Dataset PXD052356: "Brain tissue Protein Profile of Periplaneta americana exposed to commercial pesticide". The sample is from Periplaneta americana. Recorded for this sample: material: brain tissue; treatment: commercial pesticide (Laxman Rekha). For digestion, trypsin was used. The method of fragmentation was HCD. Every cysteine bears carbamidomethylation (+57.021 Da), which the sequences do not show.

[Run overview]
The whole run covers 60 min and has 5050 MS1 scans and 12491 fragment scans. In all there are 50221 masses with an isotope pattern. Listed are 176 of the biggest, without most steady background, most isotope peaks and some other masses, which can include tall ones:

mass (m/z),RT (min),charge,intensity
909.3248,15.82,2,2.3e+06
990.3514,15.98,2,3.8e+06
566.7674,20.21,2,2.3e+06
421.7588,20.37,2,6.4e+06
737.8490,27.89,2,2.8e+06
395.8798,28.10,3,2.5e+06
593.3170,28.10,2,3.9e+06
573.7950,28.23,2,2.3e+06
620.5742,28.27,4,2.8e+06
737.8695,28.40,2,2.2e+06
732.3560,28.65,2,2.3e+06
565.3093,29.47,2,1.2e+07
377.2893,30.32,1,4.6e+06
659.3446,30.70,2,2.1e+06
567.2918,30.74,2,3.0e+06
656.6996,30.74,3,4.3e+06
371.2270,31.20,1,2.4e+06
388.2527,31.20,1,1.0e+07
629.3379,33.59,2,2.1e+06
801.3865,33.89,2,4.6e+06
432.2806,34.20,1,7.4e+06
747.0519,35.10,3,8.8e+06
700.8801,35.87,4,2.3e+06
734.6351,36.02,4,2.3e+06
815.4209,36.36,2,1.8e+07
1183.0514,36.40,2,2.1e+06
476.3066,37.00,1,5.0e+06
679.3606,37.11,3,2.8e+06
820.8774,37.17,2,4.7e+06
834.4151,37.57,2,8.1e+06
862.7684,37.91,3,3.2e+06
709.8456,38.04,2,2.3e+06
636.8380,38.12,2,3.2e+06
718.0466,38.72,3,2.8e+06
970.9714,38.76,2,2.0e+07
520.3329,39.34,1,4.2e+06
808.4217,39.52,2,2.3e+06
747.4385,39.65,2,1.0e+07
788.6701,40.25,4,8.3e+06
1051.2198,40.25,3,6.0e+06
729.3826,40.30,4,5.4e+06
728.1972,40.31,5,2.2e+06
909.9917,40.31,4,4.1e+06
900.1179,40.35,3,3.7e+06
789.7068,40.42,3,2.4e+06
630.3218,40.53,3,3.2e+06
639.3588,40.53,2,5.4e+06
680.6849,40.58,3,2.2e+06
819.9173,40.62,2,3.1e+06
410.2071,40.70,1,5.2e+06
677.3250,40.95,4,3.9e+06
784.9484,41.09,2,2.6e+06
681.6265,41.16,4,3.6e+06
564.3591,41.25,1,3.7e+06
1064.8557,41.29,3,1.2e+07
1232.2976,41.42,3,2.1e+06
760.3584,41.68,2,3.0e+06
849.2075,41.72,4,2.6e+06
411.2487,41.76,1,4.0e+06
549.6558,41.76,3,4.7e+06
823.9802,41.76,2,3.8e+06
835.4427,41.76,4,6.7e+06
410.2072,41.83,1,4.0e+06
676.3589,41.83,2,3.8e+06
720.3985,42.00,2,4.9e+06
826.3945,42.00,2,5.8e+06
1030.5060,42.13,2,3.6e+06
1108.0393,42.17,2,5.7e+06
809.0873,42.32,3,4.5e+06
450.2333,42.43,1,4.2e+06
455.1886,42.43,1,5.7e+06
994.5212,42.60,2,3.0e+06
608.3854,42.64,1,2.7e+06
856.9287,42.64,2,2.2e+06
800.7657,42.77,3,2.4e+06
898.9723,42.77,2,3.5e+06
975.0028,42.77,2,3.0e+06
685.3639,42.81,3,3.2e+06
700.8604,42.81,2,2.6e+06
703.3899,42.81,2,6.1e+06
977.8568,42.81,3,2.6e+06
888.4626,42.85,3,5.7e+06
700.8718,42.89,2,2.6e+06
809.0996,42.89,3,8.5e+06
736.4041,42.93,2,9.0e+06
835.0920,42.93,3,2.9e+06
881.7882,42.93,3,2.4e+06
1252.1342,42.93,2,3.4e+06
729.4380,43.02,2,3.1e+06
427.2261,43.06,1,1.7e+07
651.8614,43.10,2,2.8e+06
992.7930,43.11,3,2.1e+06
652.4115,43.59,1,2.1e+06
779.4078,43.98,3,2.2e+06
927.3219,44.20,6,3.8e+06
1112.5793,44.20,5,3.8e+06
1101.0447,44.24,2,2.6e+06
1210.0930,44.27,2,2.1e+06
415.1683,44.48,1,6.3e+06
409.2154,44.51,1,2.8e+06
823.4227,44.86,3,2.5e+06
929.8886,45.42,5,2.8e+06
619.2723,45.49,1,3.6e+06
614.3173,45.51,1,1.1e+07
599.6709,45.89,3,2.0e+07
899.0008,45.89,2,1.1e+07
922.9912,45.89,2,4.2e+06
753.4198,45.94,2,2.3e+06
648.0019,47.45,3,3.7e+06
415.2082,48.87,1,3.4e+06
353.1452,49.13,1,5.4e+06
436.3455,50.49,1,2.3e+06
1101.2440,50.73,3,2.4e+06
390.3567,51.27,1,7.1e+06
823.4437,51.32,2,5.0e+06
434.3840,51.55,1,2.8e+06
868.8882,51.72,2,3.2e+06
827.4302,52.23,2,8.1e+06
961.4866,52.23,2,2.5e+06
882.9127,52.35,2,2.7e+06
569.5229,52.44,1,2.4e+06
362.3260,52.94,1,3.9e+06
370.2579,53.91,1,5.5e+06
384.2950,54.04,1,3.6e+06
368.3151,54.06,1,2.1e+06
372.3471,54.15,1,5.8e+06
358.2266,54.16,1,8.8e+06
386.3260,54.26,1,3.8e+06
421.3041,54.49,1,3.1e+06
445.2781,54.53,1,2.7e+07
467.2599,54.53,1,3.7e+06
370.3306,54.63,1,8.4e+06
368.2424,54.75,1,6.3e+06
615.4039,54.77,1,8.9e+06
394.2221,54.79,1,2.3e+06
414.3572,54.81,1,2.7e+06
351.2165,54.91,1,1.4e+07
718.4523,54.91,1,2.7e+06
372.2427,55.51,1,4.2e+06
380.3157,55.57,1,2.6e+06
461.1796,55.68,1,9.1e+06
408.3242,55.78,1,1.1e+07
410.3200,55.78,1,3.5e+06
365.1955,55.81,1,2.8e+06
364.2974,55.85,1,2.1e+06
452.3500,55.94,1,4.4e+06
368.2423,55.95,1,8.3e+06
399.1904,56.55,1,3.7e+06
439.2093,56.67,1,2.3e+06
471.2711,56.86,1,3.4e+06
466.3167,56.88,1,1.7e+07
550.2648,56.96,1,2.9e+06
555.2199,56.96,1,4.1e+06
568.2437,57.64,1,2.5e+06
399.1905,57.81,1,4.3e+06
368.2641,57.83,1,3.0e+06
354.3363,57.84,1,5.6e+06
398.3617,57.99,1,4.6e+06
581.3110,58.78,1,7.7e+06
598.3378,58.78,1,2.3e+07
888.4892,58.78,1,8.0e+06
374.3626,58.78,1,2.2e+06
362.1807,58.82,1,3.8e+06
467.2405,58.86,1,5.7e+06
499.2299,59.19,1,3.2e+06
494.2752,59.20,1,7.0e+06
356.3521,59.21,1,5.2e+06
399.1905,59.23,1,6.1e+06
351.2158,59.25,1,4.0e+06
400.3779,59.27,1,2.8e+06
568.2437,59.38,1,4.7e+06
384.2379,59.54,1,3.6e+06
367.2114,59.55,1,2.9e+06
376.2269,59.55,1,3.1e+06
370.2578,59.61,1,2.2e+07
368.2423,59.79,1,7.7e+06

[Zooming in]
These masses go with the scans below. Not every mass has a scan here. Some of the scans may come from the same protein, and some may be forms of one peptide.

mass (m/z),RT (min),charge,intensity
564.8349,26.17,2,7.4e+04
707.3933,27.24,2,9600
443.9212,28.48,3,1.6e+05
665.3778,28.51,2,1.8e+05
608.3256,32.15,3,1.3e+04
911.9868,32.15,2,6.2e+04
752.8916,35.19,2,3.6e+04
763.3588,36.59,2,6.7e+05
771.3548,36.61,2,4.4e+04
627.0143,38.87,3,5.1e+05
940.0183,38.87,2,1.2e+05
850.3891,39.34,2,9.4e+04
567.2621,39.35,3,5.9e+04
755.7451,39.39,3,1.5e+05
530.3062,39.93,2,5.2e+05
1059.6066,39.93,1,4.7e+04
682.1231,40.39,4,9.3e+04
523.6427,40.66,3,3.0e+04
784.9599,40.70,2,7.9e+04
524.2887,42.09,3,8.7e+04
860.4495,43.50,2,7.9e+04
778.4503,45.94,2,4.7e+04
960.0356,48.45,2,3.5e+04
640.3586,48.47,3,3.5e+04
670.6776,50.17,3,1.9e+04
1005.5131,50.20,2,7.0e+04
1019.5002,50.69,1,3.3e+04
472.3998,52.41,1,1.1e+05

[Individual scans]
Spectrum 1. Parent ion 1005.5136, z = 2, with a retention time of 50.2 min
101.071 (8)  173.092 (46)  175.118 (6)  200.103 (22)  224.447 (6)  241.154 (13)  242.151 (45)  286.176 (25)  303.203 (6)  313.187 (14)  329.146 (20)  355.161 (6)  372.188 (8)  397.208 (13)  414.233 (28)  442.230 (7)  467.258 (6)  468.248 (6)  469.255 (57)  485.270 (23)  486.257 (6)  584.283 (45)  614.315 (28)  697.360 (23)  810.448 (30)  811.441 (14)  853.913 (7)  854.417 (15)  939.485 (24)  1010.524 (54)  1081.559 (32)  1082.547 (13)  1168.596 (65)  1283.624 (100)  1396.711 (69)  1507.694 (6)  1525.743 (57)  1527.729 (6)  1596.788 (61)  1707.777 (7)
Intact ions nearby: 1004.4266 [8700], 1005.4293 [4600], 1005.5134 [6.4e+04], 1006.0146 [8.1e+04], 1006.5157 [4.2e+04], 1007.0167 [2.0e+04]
Ranking: {"TAIQAEIDSAAELIDFFR": "confident"}
Fragment annotation:
y11+	1283.624
y12+	1396.711
y10+	1168.596
y14+	1596.788
y13+	1525.743
y3+	469.255
y8+	1010.524
b2+	173.092
y4+	584.283
internal-IQ	242.151
y9+	1081.559
y6+	810.448
b4+	414.233
b6+	614.315
b3+	286.176
y7+	939.485
b5+	485.270
y5+	697.360
internal-QA	200.103
internal-QAE	329.146
y15-NH3++	854.417
internal-AIQ	313.187
b4-NH3+	397.208
Q immonium	101.071
y15-H2O++	853.913
internal-IQAE	442.230
b5-H2O+	467.258
y1+	175.118
b5-NH3+	468.248

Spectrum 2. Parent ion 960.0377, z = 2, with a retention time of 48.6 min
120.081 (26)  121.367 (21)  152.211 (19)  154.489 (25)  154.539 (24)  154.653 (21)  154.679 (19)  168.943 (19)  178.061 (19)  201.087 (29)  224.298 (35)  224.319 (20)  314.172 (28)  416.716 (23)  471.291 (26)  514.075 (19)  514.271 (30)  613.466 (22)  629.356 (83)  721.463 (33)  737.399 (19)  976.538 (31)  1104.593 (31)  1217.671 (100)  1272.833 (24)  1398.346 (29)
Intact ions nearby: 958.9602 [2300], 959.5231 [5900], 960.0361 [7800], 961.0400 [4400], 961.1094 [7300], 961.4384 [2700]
Ranking: {"EALAFAVLQYALGTGPAVK": "fairly confident"}
Fragment annotation:
y12+	1217.671
y7+	629.356
y11+	1104.593
y10+	976.538
b5-H2O+	514.271
b2+	201.087
b3+	314.172
F immonium	120.081
y5+	471.291

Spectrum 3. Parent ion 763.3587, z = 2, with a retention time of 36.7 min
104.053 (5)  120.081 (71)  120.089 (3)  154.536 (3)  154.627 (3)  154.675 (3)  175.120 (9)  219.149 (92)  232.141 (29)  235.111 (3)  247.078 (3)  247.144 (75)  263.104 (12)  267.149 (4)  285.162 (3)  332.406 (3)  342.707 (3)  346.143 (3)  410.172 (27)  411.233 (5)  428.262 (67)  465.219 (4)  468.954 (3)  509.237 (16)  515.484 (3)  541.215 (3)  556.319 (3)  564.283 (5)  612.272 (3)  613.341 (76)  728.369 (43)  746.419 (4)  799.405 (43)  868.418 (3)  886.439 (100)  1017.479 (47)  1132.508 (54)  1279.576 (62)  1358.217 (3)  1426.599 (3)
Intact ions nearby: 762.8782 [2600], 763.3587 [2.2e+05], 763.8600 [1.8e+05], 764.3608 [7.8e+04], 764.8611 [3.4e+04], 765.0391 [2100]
Ranking: {"VFFDMSADGQPVGR": "confident"}
Fragment annotation:
y9+	886.439
a2+	219.149
y6+	613.341
b2+	247.144
F immonium	120.081
y4+	428.262
y12+	1279.576
y11+	1132.508
y10+	1017.479
y7+	728.369
y8+	799.405
y2+	232.141
internal-FFD	410.172
b4+	509.237
internal-FD	263.104
y1+	175.120
y4-NH3+	411.233
M immonium	104.053
y5+	556.319
internal-FFDM	541.215

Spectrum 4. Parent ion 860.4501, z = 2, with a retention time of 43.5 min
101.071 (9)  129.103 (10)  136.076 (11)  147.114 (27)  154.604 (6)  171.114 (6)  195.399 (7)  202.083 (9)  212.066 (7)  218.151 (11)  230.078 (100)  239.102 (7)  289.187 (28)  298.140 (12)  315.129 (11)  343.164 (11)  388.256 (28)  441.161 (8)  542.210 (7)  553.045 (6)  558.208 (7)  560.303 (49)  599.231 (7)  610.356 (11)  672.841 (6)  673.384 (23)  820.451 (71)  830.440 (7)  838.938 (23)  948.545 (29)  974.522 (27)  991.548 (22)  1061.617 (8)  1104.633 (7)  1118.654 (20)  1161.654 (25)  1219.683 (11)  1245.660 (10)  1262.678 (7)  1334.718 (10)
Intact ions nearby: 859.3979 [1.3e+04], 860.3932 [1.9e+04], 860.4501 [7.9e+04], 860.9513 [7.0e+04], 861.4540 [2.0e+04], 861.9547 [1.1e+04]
Ranking: unidentified

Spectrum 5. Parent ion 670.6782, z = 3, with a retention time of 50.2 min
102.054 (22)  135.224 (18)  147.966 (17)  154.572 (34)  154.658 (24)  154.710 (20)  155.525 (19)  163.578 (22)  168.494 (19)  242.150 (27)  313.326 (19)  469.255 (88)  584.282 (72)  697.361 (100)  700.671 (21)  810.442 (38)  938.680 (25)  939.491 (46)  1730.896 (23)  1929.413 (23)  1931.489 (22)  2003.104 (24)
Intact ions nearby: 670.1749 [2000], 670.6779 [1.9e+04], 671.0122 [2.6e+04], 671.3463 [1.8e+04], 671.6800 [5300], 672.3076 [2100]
The same neutral mass as scan 1, in a different charge state and at about the same time. The peaks in common include scan 1's y3+, y4+, y5+, y6+ and y7+.
Ranking: {"TAIQAEIDSAAELIDFFR": "fairly confident"}
Fragment annotation:
y5+	697.361
y3+	469.255
y4+	584.282
y7+	939.491
y6+	810.442
internal-IQ	242.150
E immonium	102.054

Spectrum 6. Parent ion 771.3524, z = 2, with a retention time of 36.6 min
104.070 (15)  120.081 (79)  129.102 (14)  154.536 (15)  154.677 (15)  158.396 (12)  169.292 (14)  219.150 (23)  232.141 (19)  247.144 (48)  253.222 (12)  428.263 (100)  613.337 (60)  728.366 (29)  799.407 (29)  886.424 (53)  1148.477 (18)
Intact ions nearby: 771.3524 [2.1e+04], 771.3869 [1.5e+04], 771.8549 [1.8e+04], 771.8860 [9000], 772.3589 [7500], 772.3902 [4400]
Compared with scan 3, the neutral mass is about 15.99 Da heavier. The peaks in common include scan 3's b2+, y2+, y4+, y6+, y7+, y8+ and y9+. Moved by the same mass: that scan's y11+ to 1148.477.
Ranking: {"VFFDM(ox)SADGQPVGR": "fairly confident"}
Fragment annotation:
y4+	428.263
F immonium	120.081
y6+	613.337
y9+	886.424
b2+	247.144
y7+	728.366
y8+	799.407
a2+	219.150
y2+	232.141
y11+	1148.477

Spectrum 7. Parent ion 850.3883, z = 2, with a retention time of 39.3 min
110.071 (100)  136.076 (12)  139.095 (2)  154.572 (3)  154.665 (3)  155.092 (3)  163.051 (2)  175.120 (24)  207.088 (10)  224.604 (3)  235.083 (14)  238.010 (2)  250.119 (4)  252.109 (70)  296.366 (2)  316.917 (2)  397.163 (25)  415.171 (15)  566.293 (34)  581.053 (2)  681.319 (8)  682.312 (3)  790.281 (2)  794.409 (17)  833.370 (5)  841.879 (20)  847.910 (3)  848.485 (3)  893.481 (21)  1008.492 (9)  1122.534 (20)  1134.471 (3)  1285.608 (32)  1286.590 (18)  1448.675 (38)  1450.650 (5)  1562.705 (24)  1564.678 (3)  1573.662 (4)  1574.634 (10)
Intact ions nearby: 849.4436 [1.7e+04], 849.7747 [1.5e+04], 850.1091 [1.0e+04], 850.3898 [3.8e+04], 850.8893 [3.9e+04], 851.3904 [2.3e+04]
Ranking: {"HNYYNDVIDYLDR": "confident"}
Fragment annotation:
H immonium	110.071
b2+	252.109
y11+	1448.675
y4+	566.293
y10+	1285.608
b3-H2O+	397.163
y12+	1562.705
y1+	175.120
y7+	893.481
parent-NH3++	841.879
y9+	1122.534
y6+	794.409
b3+	415.171
b2-NH3+	235.083
Y immonium	136.076
y8+	1008.492
y5+	681.319
b9+	1134.471
b6-NH3+	790.281

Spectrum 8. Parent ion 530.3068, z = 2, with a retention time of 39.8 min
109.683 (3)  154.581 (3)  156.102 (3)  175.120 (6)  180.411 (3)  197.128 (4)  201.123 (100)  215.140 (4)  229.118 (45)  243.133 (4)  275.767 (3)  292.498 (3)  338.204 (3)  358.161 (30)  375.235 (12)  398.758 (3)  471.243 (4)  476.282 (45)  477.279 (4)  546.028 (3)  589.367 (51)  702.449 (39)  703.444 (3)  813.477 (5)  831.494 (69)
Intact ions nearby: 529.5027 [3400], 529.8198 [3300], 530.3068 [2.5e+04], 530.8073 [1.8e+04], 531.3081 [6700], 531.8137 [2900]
Ranking: {"DIELLTSIR": "confident"}
Fragment annotation:
a2+	201.123
y7+	831.494
y5+	589.367
b2+	229.118
y4+	476.282
y6+	702.449
b3+	358.161
y3+	375.235
y1+	175.120
y7-H2O+	813.477
internal-IE	243.133
b4+	471.243
internal-LT	215.140
internal-LT-H2O	197.128

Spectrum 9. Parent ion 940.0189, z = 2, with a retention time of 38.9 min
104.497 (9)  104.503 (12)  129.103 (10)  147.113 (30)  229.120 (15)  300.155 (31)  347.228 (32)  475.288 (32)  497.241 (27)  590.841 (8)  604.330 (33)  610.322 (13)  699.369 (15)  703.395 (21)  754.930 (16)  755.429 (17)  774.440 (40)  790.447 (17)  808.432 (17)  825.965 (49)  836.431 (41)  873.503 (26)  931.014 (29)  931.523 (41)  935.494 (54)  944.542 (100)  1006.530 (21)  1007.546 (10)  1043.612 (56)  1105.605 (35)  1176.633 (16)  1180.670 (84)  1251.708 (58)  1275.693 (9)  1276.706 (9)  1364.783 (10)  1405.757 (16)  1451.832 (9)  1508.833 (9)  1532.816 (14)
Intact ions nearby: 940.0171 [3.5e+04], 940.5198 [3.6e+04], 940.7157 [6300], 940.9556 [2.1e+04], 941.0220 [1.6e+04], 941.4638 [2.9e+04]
Ranking: {"IDAAGSLAHVAVAVEGASLK": "confident"}
Fragment annotation:
y10+	944.542
y12+	1180.670
y13+	1251.708
y11+	1043.612
b10+	935.494
y18++	825.965
b9+	836.431
parent-NH3++	931.523
y8+	774.440
b12+	1105.605
y6+	604.330
y3+	347.228
y5+	475.288
b3+	300.155
y1+	147.113
parent-H2O++	931.014
b6-H2O+	497.241
y9+	873.503
y7+	703.395
b11+	1006.530
y16++ isotope	755.429
y17++	790.447
a9+	808.432
b13+	1176.633
y16++	754.930
b8+	699.369
b2+	229.120
b17+	1532.816
b7-H2O+	610.322
y1-H2O+	129.103
y14+	1364.783
b14+ isotope	1276.706
b14+	1275.693
y15+	1451.832
y16+	1508.833
y12++	590.841

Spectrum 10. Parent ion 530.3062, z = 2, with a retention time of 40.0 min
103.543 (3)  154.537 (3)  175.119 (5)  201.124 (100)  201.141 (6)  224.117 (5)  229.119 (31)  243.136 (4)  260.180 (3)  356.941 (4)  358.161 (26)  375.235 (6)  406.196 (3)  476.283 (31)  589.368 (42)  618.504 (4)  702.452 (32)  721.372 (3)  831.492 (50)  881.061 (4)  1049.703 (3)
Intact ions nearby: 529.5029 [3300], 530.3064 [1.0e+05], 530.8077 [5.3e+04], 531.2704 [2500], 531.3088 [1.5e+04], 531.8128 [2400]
The same precursor as scan 8 and at about the same time. Recurring here: scan 8's b2+, b3+, y1+, y3+, y4+, y5+, y6+ and y7+.
Ranking: {"DIELLTSIR": "confident"}
Fragment annotation:
a2+	201.124
y7+	831.492
y5+	589.368
y6+	702.452
b2+	229.119
y4+	476.283
b3+	358.161
y3+	375.235
y1+	175.119
internal-IE	243.136

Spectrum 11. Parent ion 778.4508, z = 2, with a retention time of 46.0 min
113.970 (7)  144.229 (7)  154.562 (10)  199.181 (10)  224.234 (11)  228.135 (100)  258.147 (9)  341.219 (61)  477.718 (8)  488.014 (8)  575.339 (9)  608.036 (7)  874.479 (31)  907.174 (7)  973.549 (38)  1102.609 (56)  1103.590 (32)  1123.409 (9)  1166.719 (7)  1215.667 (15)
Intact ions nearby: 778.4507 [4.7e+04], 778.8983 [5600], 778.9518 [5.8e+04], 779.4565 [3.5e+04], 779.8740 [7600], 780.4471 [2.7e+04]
Ranking: {"LNLIEVGELSDLLK": "fairly confident"}
Fragment annotation:
b2+	228.135
b3+	341.219
y10+	1102.609
y9+	973.549
y8+	874.479
y11+	1215.667
y5+	575.339

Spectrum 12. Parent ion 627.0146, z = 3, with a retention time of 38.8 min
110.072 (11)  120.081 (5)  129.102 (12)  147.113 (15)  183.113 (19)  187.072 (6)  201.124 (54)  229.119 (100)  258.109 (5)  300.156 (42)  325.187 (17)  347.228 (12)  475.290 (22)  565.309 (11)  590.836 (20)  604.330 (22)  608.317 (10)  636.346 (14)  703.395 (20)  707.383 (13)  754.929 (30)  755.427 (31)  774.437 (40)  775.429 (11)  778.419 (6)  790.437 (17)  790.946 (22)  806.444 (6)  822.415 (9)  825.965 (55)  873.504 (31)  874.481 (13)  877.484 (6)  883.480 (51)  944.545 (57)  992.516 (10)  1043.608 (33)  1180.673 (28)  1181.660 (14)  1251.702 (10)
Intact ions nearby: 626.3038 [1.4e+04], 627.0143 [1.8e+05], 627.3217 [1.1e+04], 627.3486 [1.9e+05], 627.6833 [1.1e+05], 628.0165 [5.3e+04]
Same neutral mass as scan 9, at another charge and at about the same time. Recurring here: that scan's y10+, y11+, y12+, y12++, y13+, y16++, y17++ and y18++.
Ranking: {"IDAAGSLAHVAVAVEGASLK": "confident"}
Fragment annotation:
b2+	229.119
y10+	944.545
y18++	825.965
a2+	201.124
y19++	883.480
b3+	300.156
y8+	774.437
y11+	1043.608
y16++ isotope	755.427
y9+	873.504
y16++	754.929
y12+	1180.673
y5+	475.290
y6+	604.330
y17++ isotope	790.946
y12++	590.836
y7+	703.395
y17++	790.437
y1+	147.113
y19-H2O++	874.481
y3+	347.228
y1-H2O+	129.102
H immonium	110.072
y13+	1251.702
internal-DA	187.072
internal-DAA	258.109

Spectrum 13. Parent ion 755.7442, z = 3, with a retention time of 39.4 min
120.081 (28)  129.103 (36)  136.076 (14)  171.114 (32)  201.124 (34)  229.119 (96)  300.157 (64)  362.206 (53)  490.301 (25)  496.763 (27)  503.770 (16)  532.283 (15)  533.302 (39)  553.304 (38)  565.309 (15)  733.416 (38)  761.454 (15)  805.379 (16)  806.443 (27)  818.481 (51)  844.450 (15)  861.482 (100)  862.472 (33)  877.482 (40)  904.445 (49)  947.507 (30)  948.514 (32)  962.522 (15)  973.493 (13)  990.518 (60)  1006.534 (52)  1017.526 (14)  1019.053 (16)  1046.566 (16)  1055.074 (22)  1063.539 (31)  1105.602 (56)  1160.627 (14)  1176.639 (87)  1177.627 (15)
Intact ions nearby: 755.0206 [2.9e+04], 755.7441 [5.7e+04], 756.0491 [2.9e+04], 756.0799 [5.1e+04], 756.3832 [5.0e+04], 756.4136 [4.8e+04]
Ranking: {"IDAAGSLAHVAVAVEGASLK(carb)NTK": "tentative"}
Fragment annotation:
y8+	861.482
b2+	229.119
b13+	1176.639
b3+	300.157
y9+	990.518
b12+	1105.602
y3+	362.206
b11+	1006.534
y4+	533.302
b12++	553.304
y6+	733.416
y1-H2O+	129.103
a2+	201.124
internal-VA	171.114
b11++	503.770
y21++	1019.053
y8-NH3+	844.450
y11+	1160.627
y9-NH3+	973.493

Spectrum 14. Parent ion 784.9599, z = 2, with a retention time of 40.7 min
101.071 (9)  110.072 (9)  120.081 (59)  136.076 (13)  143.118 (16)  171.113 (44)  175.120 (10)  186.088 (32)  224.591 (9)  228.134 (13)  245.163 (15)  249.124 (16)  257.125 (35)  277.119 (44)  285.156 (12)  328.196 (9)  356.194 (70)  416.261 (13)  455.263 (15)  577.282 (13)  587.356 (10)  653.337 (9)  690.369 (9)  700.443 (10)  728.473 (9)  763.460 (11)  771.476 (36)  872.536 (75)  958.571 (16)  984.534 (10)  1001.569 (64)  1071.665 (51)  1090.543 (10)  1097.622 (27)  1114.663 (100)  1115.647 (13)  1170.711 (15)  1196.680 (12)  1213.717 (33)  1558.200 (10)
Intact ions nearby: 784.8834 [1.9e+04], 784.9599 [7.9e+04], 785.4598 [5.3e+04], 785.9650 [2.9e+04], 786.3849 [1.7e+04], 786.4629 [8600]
Ranking: {"VAGQVLETALK(carb)QLR": "fairly confident"}
Fragment annotation:
y9+	1114.663
y7+	872.536
b4+	356.194
y8+	1001.569
b2+	171.113
y6+	771.476
internal-AGQ	257.125
y10+	1213.717
internal-GQ	186.088
y9-NH3+	1097.622
a2+	143.118
b5+	455.263
b3+	228.134
y3+	416.261
y10-NH3+	1196.680
internal-GQV	285.156
y8-NH3+	984.534
y1+	175.120
y4+	587.356
y5+	700.443
a4+	328.196
Q immonium	101.071

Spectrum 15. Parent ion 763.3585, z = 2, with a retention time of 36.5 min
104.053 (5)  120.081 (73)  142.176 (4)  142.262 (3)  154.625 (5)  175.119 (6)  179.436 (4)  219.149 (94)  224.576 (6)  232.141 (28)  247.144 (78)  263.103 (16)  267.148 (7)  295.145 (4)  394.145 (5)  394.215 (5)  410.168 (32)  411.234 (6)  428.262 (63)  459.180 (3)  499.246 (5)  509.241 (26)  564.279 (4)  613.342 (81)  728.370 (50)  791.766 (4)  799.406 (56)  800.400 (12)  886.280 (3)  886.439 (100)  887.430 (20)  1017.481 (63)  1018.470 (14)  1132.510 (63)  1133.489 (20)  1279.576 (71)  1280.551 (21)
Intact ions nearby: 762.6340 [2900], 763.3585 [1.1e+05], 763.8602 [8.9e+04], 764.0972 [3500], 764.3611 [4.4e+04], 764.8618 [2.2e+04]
The same precursor as scan 3 and at about the same time. Shared peaks include scan 3's y4+, y6+, y7+, y8+, y9+, y10+, y11+ and y12+.
Ranking: {"VFFDMSADGQPVGR": "confident"}
Fragment annotation:
y9+	886.439
a2+	219.149
y6+	613.342
b2+	247.144
F immonium	120.081
y12+	1279.576
y4+	428.262
y11+	1132.510
y10+	1017.481
y8+	799.406
y7+	728.370
internal-FFD	410.168
y2+	232.141
b4+	509.241
internal-FD	263.103
internal-FF-CO	267.148
y4-NH3+	411.234
y1+	175.119
M immonium	104.053
internal-FDM	394.145
b3+	394.215
internal-FF	295.145

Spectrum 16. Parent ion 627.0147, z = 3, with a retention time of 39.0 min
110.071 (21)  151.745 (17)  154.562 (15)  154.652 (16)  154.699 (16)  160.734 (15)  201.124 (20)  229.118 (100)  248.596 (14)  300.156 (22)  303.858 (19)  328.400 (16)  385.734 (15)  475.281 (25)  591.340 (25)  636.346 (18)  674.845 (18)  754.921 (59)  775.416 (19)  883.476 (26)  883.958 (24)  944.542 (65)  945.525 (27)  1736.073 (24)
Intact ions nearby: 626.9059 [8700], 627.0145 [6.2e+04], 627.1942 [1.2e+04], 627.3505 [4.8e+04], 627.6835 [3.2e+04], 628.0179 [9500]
The same precursor as scan 12 and at about the same time. Recurring here: scan 12's b2+, b3+, y5+, y10+, y16++ and y19++.
Ranking: {"IDAAGSLAHVAVAVEGASLK": "fairly confident"}
Fragment annotation:
b2+	229.118
y10+	944.542
y16++	754.921
y19++	883.476
y5+	475.281
b3+	300.156
H immonium	110.071
a2+	201.124

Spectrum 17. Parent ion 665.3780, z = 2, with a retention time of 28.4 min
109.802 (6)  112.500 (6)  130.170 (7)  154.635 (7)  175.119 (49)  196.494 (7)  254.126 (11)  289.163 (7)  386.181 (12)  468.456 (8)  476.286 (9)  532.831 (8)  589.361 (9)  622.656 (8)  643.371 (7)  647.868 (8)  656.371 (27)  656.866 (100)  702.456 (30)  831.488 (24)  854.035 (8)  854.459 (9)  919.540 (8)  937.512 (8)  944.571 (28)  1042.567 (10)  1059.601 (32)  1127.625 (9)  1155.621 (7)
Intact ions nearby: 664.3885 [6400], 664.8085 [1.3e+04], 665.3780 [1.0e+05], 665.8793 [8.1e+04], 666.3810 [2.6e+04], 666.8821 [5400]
Relative to scan 8, this peptide measures about 270.14 Da heavier. The peaks in common include scan 8's y1+, y4+, y5+, y6+ and y7+.
Ranking: {"NRDIELLTSIR": "confident"}
Fragment annotation:
parent-NH3++	656.866
y1+	175.119
y9+	1059.601
y6+	702.456
y8+	944.571
parent-H2O++	656.371
y7+	831.488
b3+	386.181
b2-NH3+	254.126
b9+	1042.567
b7+	854.459
y5+	589.361
y4+	476.286
b8-H2O+	937.512
b10+	1155.621

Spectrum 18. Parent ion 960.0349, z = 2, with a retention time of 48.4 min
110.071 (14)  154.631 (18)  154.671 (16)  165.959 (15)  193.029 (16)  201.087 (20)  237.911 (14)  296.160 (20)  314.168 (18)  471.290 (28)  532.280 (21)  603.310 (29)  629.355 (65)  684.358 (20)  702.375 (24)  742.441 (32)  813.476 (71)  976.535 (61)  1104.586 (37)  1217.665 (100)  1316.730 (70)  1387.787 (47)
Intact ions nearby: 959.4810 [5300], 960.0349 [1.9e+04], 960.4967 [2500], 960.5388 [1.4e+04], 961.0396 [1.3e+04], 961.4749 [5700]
Same precursor as scan 2 and at about the same time. The peaks in common include scan 2's b2+, b3+, y5+, y7+, y10+, y11+ and y12+.
Ranking: {"EALAFAVLQYALGTGPAVK": "confident"}
Fragment annotation:
y12+	1217.665
y9+	813.476
y13+	1316.730
y7+	629.355
y10+	976.535
y14+	1387.787
y11+	1104.586
y8+	742.441
b6+	603.310
y5+	471.290
b7+	702.375
b5+	532.280
b7-H2O+	684.358
b2+	201.087
b3-H2O+	296.160
b3+	314.168

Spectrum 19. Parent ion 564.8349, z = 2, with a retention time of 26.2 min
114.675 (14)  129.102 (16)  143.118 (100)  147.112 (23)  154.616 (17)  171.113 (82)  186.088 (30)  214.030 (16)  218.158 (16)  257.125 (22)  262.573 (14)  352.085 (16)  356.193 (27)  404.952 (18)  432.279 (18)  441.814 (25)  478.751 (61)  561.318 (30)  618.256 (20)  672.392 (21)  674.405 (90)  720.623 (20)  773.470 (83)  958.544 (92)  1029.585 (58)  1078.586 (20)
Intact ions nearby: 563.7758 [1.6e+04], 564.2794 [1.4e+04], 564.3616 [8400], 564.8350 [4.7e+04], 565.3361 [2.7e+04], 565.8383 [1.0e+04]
Relative to scan 14, this peptide measures about 440.25 Da lighter. Shared peaks include that scan's b2+ and b4+. Moved by the same mass: scan 14's y7+ to 432.279 (y4+ here), y8+ to 561.318 (y5+ here), y9+ to 674.405 (y6+ here), y10+ to 773.470 (y7+ here).
Ranking: {"VAGQVLETALK": "confident"}
Fragment annotation:
a2+	143.118
y9+	958.544
y6+	674.405
y7+	773.470
b2+	171.113
y10+	1029.585
y5+	561.318
internal-GQ	186.088
b4+	356.193
y1+	147.112
internal-AGQ	257.125
y4+	432.279
y1-H2O+	129.102

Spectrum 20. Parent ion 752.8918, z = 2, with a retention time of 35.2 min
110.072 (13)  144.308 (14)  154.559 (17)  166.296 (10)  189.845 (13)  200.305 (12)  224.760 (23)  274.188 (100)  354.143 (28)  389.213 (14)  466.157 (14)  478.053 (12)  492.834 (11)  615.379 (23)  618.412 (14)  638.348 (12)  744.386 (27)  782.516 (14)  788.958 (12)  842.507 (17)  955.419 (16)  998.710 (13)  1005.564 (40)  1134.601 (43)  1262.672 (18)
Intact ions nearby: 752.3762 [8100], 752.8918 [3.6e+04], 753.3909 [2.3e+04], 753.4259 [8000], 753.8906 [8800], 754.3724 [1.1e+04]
Ranking: {"QNQEYQVLLDVR": "confident"}
Fragment annotation:
y2+	274.188
y9+	1134.601
y8+	1005.564
b3-NH3+	354.143
parent-NH3++	744.386
y5+	615.379
y10+	1262.672
y7+	842.507
y3+	389.213

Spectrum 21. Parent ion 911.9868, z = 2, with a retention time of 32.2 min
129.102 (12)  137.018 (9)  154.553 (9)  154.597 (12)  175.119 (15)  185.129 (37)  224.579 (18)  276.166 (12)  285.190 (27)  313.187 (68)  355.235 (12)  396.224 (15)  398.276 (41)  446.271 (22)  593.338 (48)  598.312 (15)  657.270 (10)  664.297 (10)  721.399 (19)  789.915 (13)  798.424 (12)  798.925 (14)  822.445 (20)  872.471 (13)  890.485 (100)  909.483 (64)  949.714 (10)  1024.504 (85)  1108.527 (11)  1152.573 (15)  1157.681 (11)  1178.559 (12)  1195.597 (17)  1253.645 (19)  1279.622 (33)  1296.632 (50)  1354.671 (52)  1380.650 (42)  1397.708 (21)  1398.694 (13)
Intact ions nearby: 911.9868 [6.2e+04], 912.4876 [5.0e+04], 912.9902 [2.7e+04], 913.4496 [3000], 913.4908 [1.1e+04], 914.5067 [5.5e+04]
Ranking: {"IAAGLTTK(carb)DSTQFGITR": "fairly confident"}
Fragment annotation:
y9+	1024.504
b4+	313.187
y8+	909.483
y11+	1296.632
y5+	593.338
y12-NH3+	1380.650
b2+	185.129
y11-NH3+	1279.622
a4+	285.190
y4+	446.271
y12+	1397.708
y7+	822.445
y6+	721.399
y10+	1195.597
y1+	175.119
y10++	598.312
y2+	276.166
y10-NH3+	1178.559

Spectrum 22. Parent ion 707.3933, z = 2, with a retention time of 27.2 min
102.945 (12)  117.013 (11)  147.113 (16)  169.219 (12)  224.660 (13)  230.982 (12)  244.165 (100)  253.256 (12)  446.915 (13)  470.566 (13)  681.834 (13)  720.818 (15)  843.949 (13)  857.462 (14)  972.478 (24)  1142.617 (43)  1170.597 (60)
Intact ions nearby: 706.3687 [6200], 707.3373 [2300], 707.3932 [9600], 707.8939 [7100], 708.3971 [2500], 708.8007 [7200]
Ranking: {"IVMELRN(deam)DVVPK": "doubtful"}
Fragment annotation:
y2+	244.165
b10+	1170.597
a10+	1142.617
b8+	972.478
y1+	147.113
b7+	857.462

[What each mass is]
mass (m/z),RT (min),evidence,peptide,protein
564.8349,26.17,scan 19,VAGQVLETALK,Reverse transcriptase domain-containing protein (A0ABQ8S1S1)
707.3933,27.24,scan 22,IVMELRN(deam)DVVPK (only a guess),"Peptidyl-prolyl cis-trans isomerase (A0A9E7VBU4), if the peptide is right"
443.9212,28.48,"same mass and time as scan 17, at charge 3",NRDIELLTSIR,Uncharacterized protein (A0ABQ8SS31)
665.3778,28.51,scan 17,NRDIELLTSIR,Uncharacterized protein (A0ABQ8SS31)
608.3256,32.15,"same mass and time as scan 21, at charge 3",IAAGLTTK(carb)DSTQFGITR,Reverse transcriptase domain-containing protein (A0ABQ8S1S1)
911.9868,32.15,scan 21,IAAGLTTK(carb)DSTQFGITR,Reverse transcriptase domain-containing protein (A0ABQ8S1S1)
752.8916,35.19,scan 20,QNQEYQVLLDVR,-
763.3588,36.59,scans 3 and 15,VFFDMSADGQPVGR,Peptidyl-prolyl cis-trans isomerase (A0A9E7VBU4)
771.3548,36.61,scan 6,VFFDM(ox)SADGQPVGR,Peptidyl-prolyl cis-trans isomerase (A0A9E7VBU4)
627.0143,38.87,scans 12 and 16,IDAAGSLAHVAVAVEGASLK,Reverse transcriptase domain-containing protein (A0ABQ8S1S1)
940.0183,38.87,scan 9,IDAAGSLAHVAVAVEGASLK,Reverse transcriptase domain-containing protein (A0ABQ8S1S1)
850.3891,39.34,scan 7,HNYYNDVIDYLDR,Uncharacterized protein (A0ABQ8SS31)
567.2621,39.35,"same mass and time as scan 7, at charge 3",HNYYNDVIDYLDR,Uncharacterized protein (A0ABQ8SS31)
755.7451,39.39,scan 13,IDAAGSLAHVAVAVEGASLK(carb)NTK (only a guess),"Reverse transcriptase domain-containing protein (A0ABQ8S1S1), if the peptide is right"
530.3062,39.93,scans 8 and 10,DIELLTSIR,Uncharacterized protein (A0ABQ8SS31)
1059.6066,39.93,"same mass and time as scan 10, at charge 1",DIELLTSIR,Uncharacterized protein (A0ABQ8SS31)
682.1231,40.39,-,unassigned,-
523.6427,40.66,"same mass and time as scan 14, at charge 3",VAGQVLETALK(carb)QLR,Reverse transcriptase domain-containing protein (A0ABQ8S1S1)
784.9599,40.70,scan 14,VAGQVLETALK(carb)QLR,Reverse transcriptase domain-containing protein (A0ABQ8S1S1)
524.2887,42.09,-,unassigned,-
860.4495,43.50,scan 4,unassigned,-
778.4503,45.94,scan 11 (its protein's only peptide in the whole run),LNLIEVGELSDLLK,"39S ribosomal protein L12, mitochondrial (A0ABQ8TCR8) (rests on one peptide)"
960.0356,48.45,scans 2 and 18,EALAFAVLQYALGTGPAVK,Reverse transcriptase domain-containing protein (A0ABQ8S1S1)
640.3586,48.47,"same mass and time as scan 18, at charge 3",EALAFAVLQYALGTGPAVK,Reverse transcriptase domain-containing protein (A0ABQ8S1S1)
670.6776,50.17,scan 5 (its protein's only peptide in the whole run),TAIQAEIDSAAELIDFFR,Aldehyde dehydrogenase domain-containing protein (A0ABQ8T0I5) (rests on one peptide)
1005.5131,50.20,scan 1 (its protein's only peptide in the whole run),TAIQAEIDSAAELIDFFR,Aldehyde dehydrogenase domain-containing protein (A0ABQ8T0I5) (rests on one peptide)
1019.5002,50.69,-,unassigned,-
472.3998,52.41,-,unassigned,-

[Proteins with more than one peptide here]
- Scans 2, 9, 12, 14, 16, 18, 19 and 21: 5 peptides of Reverse transcriptase domain-containing protein (ANN_23942, A0ABQ8S1S1). These scans cover residues 461-477, 633-652, 656-674 and 720-733 of its 1429 residues. Scan 13 may belong here too.
- Scans 7, 8, 10 and 17: 3 peptides of Uncharacterized protein (ANN_16533, A0ABQ8SS31). These scans cover residues 217-229 and 265-275 of its 298 residues.